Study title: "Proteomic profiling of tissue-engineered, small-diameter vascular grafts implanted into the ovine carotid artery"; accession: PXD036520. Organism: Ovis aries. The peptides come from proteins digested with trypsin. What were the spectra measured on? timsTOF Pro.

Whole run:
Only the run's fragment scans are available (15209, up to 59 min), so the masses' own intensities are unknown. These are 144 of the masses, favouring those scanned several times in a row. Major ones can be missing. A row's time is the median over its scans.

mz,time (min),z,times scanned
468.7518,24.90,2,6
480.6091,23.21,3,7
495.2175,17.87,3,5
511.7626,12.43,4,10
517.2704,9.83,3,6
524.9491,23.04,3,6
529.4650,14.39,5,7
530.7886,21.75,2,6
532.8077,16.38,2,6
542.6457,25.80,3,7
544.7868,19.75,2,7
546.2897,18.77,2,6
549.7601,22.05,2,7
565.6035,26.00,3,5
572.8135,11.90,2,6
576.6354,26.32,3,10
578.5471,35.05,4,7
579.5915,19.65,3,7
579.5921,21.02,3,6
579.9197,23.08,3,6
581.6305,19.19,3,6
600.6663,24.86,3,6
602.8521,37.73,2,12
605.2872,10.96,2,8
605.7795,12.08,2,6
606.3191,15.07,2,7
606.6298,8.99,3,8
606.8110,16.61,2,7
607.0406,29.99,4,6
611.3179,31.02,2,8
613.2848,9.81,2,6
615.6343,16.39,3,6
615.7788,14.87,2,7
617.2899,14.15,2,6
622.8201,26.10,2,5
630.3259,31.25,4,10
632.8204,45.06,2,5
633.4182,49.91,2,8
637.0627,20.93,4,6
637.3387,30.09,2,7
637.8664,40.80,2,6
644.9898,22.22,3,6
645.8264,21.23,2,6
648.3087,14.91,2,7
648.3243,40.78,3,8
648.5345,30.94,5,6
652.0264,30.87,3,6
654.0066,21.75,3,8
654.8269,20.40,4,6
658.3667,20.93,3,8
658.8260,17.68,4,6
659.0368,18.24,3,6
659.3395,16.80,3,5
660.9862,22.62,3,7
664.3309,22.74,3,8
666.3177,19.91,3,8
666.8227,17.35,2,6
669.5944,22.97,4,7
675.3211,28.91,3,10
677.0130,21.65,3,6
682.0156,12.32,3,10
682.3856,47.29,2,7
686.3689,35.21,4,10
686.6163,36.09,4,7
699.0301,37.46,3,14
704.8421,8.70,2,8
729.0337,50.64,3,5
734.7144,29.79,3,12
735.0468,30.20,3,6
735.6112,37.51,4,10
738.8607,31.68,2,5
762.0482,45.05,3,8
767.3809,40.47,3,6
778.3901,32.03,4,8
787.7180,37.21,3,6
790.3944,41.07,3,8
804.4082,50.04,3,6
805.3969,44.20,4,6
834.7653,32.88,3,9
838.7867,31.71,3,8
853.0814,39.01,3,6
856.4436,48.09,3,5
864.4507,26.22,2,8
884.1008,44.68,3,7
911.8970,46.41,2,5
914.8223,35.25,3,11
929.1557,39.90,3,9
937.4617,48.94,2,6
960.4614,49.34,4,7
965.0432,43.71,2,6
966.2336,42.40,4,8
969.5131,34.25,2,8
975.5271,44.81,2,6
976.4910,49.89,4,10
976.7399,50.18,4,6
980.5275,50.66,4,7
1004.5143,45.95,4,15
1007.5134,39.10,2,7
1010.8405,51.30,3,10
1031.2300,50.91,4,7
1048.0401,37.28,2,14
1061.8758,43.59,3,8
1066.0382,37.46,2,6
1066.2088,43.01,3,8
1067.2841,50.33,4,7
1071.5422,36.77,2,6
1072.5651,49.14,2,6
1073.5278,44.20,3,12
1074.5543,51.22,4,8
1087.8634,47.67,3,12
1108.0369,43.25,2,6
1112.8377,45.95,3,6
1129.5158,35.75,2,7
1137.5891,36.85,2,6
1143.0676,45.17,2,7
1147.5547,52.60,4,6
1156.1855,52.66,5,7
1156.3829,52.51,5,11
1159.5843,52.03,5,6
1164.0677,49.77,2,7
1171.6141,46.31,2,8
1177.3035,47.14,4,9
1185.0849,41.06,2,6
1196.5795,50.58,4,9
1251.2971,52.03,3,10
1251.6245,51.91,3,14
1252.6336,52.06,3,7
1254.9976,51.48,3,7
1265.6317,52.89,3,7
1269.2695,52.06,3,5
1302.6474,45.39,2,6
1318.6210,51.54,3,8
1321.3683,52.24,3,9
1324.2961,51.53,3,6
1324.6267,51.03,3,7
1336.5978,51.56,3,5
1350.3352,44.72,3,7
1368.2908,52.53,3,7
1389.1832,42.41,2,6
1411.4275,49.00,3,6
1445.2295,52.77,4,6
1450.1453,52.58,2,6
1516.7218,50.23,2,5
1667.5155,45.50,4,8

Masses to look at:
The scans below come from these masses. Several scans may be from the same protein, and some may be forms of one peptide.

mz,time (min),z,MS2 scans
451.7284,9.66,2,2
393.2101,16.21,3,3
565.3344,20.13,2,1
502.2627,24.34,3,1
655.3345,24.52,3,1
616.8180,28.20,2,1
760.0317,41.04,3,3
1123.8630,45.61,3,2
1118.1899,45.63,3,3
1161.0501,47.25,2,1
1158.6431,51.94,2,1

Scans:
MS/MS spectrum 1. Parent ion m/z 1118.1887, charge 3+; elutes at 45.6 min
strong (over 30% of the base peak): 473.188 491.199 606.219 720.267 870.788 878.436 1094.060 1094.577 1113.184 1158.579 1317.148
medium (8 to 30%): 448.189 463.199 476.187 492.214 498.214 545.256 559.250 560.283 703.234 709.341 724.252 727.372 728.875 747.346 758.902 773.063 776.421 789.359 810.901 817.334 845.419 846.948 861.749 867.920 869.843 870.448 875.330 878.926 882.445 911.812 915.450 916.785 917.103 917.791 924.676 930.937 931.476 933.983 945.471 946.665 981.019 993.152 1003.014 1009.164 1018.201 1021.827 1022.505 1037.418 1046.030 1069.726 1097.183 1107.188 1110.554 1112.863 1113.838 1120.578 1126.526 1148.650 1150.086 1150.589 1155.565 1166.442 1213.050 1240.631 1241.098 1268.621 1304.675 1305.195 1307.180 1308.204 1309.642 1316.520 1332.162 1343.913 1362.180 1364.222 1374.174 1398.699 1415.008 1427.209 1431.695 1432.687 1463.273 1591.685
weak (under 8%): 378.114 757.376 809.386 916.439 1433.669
Best match: C[+39.9949]FSIDNPGYEPEVVAVHPGGETVAVGGADGNVR (confidence 40%); alternatively none of these (confidence 60%)
Protein: WD repeat domain 1 (WDR1, A0AC11ASA1), if the peptide is right
Annotation: 378.114 = b3, 463.199 = a4, 473.188 = b4-H2O, 491.199 = b4, 560.283 = y5, 606.219 = b5, 703.234 = b6-NH3, 720.267 = b6, 817.334 = b7, 915.450 = y10, 931.476 = y20²⁺, 981.019 = y21²⁺, 1037.418 = b9, 1094.060 = y23²⁺, 1150.086 = y24-NH3²⁺, 1150.589 = y24-NH3²⁺+i, 1158.579 = y24²⁺, 1166.442 = b10, 1268.621 = y26²⁺, 1317.148 = y27²⁺, 1374.174 = y28²⁺, 1431.695 = y29²⁺

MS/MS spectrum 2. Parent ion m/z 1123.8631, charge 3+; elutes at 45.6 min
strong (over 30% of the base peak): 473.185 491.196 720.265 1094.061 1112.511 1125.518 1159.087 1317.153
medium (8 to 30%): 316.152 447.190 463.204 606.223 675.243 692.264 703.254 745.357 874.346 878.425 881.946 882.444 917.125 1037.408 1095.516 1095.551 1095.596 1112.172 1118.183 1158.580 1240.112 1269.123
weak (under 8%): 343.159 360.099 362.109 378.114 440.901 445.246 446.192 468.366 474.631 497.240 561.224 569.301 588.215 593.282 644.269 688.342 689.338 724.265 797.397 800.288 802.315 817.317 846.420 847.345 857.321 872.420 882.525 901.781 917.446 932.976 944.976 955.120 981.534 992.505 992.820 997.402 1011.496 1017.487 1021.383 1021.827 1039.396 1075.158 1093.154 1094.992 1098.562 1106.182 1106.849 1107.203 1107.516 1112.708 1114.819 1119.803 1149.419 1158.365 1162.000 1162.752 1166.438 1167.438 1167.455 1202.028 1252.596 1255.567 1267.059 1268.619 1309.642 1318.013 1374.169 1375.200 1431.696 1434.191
Best match: C[+57.0215]FSIDNPGYEPEVVAVHPGGETVAVGGADGNVR (confidence 90%)
Protein: WD repeat domain 1 (WDR1, A0AC11ASA1)
Annotation: 316.152 = int. SID, 343.159 = int. IDN, 445.246 = y4, 447.190 = int. PGYE, 688.342 = y7, 720.265 = b6-NH3, 745.357 = y8, 817.317 = b7-NH3, 846.420 = y18²⁺, 874.346 = b8-NH3, 881.946 = y19²⁺, 882.444 = y19²⁺+i, 1037.408 = b9-NH3, 1094.061 = y23²⁺, 1098.562 = y12-NH3, 1118.183 = prec-NH3³⁺, 1158.580 = y24²⁺, 1159.087 = y24²⁺+i, 1166.438 = b10-NH3, 1167.438 = b10-NH3+i, 1240.112 = y25²⁺, 1268.619 = y26²⁺, 1317.153 = y27²⁺, 1374.169 = y28²⁺, 1431.696 = y29²⁺

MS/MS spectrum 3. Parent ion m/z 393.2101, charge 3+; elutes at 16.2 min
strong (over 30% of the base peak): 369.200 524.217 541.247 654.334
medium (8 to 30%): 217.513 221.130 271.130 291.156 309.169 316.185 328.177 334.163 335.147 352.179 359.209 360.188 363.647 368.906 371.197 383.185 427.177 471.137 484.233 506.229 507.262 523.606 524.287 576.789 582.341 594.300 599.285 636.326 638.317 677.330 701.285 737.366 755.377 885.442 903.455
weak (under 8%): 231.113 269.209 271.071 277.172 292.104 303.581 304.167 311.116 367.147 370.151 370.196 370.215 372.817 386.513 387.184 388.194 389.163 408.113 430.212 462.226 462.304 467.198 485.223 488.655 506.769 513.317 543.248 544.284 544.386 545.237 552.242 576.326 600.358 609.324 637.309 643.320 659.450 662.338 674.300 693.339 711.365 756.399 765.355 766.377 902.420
Best match: FKFTIGDHGR (confidence 99%)
Protein: WD repeat domain 1 (WDR1, A0AC11ASA1)
Annotation: 271.130 = y5²⁺, 352.179 = y3-NH3, 369.200 = y3, 467.198 = y4-NH3, 484.233 = y4, 506.769 = y9-H2O²⁺, 507.262 = b4-NH3, 524.217 = y5-NH3, 524.287 = b4, 541.247 = y5, 636.326 = y6-H2O, 637.309 = y6-NH3, 654.334 = y6, 737.366 = y7-H2O, 755.377 = y7

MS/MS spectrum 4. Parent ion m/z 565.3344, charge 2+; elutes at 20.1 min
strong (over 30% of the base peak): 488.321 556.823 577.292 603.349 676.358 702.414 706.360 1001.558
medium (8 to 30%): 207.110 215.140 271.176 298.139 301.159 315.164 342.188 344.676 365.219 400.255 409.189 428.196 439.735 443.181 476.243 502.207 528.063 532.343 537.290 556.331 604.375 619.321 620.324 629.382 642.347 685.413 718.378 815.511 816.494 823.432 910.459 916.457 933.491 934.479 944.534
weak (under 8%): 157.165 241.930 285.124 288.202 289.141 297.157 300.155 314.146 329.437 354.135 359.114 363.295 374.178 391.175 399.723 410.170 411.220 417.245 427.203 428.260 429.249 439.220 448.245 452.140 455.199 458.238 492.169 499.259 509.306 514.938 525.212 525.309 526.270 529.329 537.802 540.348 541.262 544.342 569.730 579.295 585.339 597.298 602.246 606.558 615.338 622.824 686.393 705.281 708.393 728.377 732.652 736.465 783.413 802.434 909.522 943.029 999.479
Best match: KGEIVDTVLR (confidence 99%)
Protein: Catechol-O-methyltransferase (COMT, A0AC11B748)
Annotation: 271.176 = y2-NH3, 288.202 = y2, 297.157 = b3-H2O, 298.139 = b3-NH3, 300.155 = int. GEI, 315.164 = b3, 411.220 = b4-NH3, 488.321 = y4, 509.306 = b5-H2O, 556.331 = prec-H2O²⁺, 556.823 = prec-NH3²⁺, 585.339 = y5-H2O, 603.349 = y5, 642.347 = b6, 702.414 = y6, 815.511 = y7, 944.534 = y8, 1001.558 = y9
Likely interfering peptide: GYSFVTTAER/2 at m/z 565.78, with 476.243 = y4, 577.292 = y5, 676.358 = y6, 823.432 = y7, 910.459 = y8

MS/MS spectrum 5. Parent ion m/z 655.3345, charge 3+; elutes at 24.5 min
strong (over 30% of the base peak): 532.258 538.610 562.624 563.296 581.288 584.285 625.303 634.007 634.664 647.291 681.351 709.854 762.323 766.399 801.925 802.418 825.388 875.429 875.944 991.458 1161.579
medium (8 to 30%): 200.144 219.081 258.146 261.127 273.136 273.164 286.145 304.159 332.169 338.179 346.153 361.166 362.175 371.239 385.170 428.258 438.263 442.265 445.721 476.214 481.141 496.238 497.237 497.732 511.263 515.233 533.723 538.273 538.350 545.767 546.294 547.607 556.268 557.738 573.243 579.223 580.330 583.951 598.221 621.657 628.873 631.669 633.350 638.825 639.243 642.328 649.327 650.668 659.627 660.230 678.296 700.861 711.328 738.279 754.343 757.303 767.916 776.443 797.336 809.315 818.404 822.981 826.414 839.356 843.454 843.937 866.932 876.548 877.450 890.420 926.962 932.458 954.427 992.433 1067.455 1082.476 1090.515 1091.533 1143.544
Best match: unassigned

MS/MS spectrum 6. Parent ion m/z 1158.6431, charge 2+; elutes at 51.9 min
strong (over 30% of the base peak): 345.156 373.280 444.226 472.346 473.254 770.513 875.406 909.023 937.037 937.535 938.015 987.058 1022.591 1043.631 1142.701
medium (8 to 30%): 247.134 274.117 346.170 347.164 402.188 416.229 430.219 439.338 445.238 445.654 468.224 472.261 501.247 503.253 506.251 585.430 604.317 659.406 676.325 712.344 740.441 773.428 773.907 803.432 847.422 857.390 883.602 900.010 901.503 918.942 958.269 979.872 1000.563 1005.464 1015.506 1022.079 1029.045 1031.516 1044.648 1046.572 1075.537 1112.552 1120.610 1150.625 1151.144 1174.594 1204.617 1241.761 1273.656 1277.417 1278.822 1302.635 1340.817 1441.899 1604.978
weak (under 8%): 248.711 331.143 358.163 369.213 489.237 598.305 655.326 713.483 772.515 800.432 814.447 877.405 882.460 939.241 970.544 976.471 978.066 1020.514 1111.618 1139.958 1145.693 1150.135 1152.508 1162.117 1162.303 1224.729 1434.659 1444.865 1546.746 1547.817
Best match: C[+57.0215]LAVGPGGYTVVVC[+57.0215]IGQIVLLK (confidence 99%)
Protein: WD repeat domain 1 (WDR1, A0AC11ASA1)
Annotation: 274.117 = b2, 331.143 = int. C[+57.0215]IG, 345.156 = b3, 373.280 = y3, 416.229 = a4, 444.226 = b4, 472.261 = int. VVC[+57.0215]I, 472.346 = y4, 473.254 = a5, 501.247 = b5, 585.430 = y5, 598.305 = b6, 655.326 = b7, 712.344 = b8, 713.483 = y6, 770.513 = y7, 857.390 = b9-H2O, 875.406 = b9, 883.602 = y8, 900.010 = y17-NH3²⁺, 937.037 = y18²⁺, 937.535 = y18²⁺+i, 976.471 = b10, 978.066 = y19-NH3²⁺, 1022.079 = y20²⁺, 1043.631 = y9, 1075.537 = b11, 1142.701 = y10, 1150.135 = prec-NH3²⁺, 1174.594 = b12, 1224.729 = y11-NH3, 1241.761 = y11, 1273.656 = b13, 1340.817 = y12, 1441.899 = y13, 1546.746 = b15

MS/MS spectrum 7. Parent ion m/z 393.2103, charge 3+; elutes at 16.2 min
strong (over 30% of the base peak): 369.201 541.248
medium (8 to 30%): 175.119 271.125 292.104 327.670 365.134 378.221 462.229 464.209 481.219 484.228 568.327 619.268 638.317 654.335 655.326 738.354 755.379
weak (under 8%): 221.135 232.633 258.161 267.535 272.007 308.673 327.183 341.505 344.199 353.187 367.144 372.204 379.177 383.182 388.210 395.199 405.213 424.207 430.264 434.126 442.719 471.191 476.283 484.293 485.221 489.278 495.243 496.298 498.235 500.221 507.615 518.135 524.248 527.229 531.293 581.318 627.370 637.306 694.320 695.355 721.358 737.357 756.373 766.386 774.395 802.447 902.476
The same precursor as scan 3 and at about the same time. Recurring here: scan 3's y3, y4, y5, y5²⁺, y6 and y7.
Best match: FKFTIGDHGR (confidence 99%)
Protein: WD repeat domain 1 (WDR1, A0AC11ASA1)
Annotation: 175.119 = y1, 258.161 = b2-H2O, 271.125 = y5²⁺, 327.670 = y6²⁺, 369.201 = y3, 405.213 = b7²⁺, 442.719 = y8-H2O²⁺, 484.228 = y4, 541.248 = y5, 637.306 = y6-NH3, 654.335 = y6, 738.354 = y7-NH3, 755.379 = y7

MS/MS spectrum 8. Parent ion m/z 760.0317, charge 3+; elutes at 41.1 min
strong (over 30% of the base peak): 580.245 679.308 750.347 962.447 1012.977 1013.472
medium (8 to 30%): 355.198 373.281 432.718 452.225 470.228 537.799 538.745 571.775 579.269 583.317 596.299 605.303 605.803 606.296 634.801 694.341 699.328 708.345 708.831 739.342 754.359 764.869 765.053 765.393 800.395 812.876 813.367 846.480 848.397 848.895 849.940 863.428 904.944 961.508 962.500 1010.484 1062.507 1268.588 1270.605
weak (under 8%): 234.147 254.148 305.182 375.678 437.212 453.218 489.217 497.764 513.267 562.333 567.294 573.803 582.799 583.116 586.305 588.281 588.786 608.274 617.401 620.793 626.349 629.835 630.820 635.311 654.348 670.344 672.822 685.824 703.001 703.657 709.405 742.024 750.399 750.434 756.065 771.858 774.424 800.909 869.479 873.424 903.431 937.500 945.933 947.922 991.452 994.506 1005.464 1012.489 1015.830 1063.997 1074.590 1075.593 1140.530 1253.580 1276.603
Best match: GPVTDLAFSHDGAFLAVC[+57.0215]DASK (confidence 99%)
Protein: WD repeat domain 1 (WDR1, A0AC11ASA1)
Annotation: 234.147 = y2, 254.148 = b3, 305.182 = y3, 355.198 = b4, 375.678 = y7²⁺, 470.228 = b5, 580.245 = y5, 583.317 = b6, 626.349 = a7, 634.801 = b13²⁺, 654.348 = b7, 679.308 = y6, 699.328 = b14-H2O²⁺, 708.345 = b14²⁺, 739.342 = y14²⁺, 750.347 = y7, 754.359 = prec-NH3³⁺, 764.869 = b15²⁺, 800.395 = b16²⁺, 812.876 = y15²⁺, 848.397 = y16²⁺, 849.940 = b17²⁺, 863.428 = y8, 904.944 = y17²⁺, 962.447 = y18²⁺, 1010.484 = y9, 1012.977 = y19²⁺, 1013.472 = y19²⁺+i, 1062.507 = y20²⁺, 1140.530 = b11, 1253.580 = y12, 1268.588 = b13

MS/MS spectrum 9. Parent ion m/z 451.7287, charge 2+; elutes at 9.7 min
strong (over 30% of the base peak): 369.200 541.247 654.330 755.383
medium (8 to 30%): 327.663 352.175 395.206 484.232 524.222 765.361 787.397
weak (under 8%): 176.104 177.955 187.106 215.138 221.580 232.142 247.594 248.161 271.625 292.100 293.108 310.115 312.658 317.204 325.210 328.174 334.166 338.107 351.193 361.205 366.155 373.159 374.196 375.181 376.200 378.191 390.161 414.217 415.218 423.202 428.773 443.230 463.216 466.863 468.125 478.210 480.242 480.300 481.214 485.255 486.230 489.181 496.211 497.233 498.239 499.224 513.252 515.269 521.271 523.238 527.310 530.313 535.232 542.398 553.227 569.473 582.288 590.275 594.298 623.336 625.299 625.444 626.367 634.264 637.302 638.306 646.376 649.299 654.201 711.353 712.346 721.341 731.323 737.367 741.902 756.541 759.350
Compared with scan 3, the neutral mass is about 275.17 Da lighter. Shared peaks include that scan's y3, y4, y5, y6 and y7.
Best match: FTIGDHGR (confidence 99%)
Protein: WD repeat domain 1 (WDR1, A0AC11ASA1)
Annotation: 215.138 = int. TI, 232.142 = y2, 310.115 = int. GDH, 352.175 = y3-NH3, 369.200 = y3, 378.191 = y7²⁺, 423.202 = int. IGDH, 484.232 = y4, 523.238 = y5-H2O, 524.222 = y5-NH3, 541.247 = y5, 637.302 = y6-NH3, 654.330 = y6, 737.367 = y7-H2O, 755.383 = y7

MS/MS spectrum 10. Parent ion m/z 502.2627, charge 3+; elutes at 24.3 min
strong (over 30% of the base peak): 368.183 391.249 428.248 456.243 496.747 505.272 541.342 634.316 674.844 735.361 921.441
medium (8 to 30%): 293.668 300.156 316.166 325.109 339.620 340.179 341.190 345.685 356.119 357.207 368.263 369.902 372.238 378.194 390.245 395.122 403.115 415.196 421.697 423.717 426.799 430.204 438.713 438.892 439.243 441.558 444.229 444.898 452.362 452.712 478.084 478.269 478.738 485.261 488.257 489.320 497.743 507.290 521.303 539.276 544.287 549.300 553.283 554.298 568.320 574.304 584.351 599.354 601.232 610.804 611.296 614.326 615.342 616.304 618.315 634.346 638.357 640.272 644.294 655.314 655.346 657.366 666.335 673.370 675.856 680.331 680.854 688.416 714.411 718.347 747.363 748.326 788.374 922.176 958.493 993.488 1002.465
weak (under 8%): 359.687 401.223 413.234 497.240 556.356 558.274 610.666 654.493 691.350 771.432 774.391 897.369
Best match: [+43.0058]-IKDIAWTEDSKR (confidence 75%); alternatively IK[+43.0058]DIAWTEDSKR (confidence 10%); alternatively none of these (confidence 15%)
Protein: WD repeat domain 1 (WDR1, A0AC11ASA1)
Annotation (first sequence): 300.156 = int. DIA, 368.183 = y6²⁺, 372.238 = y3-H2O, 390.245 = y3, 428.248 = int. KDIA, 452.712 = y7-NH3²⁺, 496.747 = y8²⁺, 505.272 = y4, 544.287 = y9-H2O²⁺, 553.283 = y9²⁺, 558.274 = b9²⁺, 584.351 = b5, 610.804 = y10²⁺, 616.304 = y5-H2O, 634.316 = y5, 666.335 = y11-NH3²⁺, 674.844 = y11²⁺, 718.347 = y6-NH3, 735.361 = y6, 921.441 = y7

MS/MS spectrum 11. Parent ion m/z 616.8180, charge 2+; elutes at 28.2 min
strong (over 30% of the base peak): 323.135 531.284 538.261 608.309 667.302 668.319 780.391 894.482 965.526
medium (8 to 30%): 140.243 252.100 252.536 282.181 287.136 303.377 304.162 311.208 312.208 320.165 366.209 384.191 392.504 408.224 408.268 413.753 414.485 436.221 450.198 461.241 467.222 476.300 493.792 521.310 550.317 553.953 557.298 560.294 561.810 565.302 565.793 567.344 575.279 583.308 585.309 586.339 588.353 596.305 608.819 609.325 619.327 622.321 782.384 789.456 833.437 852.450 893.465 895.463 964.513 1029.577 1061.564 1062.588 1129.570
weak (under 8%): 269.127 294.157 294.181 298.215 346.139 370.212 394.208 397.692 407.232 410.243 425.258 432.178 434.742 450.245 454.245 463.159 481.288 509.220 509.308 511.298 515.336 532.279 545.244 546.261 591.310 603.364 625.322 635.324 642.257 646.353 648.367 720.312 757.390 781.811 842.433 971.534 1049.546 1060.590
Best match: NGPALLEAYER (confidence 99%)
Protein: Drebrin-like protein (JEQ12_008135, A0A835ZPK4)
Annotation: 252.100 = b3-NH3, 269.127 = b3, 282.181 = int. PAL, 287.136 = y2-NH3, 298.215 = int. ALL, 304.162 = y2, 323.135 = b4-NH3, 436.221 = b5-NH3, 450.198 = y3-NH3, 467.222 = y3, 531.284 = y9²⁺, 538.261 = y4, 608.309 = prec-NH3²⁺, 667.302 = y5, 780.391 = y6, 893.465 = y7, 964.513 = y8, 1061.564 = y9

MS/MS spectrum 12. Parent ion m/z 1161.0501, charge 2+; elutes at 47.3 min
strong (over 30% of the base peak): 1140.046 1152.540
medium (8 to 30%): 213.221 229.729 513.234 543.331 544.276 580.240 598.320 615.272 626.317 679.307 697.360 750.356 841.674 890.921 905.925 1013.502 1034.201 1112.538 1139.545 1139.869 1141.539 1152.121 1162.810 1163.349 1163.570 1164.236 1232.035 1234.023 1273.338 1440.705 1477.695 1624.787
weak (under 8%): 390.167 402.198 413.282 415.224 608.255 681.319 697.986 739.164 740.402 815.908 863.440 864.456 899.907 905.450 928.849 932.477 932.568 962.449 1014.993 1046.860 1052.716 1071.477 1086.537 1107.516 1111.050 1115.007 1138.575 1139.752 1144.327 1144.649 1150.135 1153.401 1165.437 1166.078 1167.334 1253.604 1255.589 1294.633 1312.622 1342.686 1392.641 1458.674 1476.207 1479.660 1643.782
Compared with scan 8, this peptide measures about 43.01 Da heavier. Recurring here: that scan's y5, y6, y7, y8, y12 and y18²⁺. Moved by the same mass: that scan's b5 to 513.234, b6 to 626.317, b7 to 697.360.
Best match: [+43.0058]-GPVTDLAFSHDGAFLAVC[+57.0215]DASK (confidence 90%)
Protein: WD repeat domain 1 (WDR1, A0AC11ASA1)
Annotation: 402.198 = y4-H2O, 513.234 = b5, 580.240 = y5, 626.317 = b6, 679.307 = y6, 697.360 = b7, 750.356 = y7, 863.440 = y8, 962.449 = y18²⁺, 1111.050 = y21²⁺, 1138.575 = y11, 1152.540 = prec-NH3²⁺, 1253.604 = y12, 1458.674 = b14, 1477.695 = y14, 1624.787 = b16-H2O

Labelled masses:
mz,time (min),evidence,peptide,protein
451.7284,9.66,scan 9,FTIGDHGR,WDR1
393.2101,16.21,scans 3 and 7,FKFTIGDHGR,WDR1
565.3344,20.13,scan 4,KGEIVDTVLR,COMT
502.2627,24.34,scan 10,[+43.0058]-IKDIAWTEDSKR (site uncertain),WDR1
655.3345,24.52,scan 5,unknown,-
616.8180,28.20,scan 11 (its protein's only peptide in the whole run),NGPALLEAYER,Drebrin-like protein (A0A835ZPK4) (rests on one peptide)
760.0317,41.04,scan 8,GPVTDLAFSHDGAFLAVC[+57.0215]DASK,WDR1
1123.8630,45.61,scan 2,C[+57.0215]FSIDNPGYEPEVVAVHPGGETVAVGGADGNVR,WDR1
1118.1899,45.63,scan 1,C[+39.9949]FSIDNPGYEPEVVAVHPGGETVAVGGADGNVR (only a guess),"WDR1, if the peptide is right"
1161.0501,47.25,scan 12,[+43.0058]-GPVTDLAFSHDGAFLAVC[+57.0215]DASK,WDR1
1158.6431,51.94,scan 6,C[+57.0215]LAVGPGGYTVVVC[+57.0215]IGQIVLLK,WDR1

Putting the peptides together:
- Scans 2, 3, 6, 7, 8, 9, 10 and 12: 6 peptides of WD repeat domain 1 (WDR1, A0AC11ASA1). These scans cover residues 105-116, 181-190, 416-437, 442-474 and 494-515 of its 610 residues. Scan 1 may belong here too.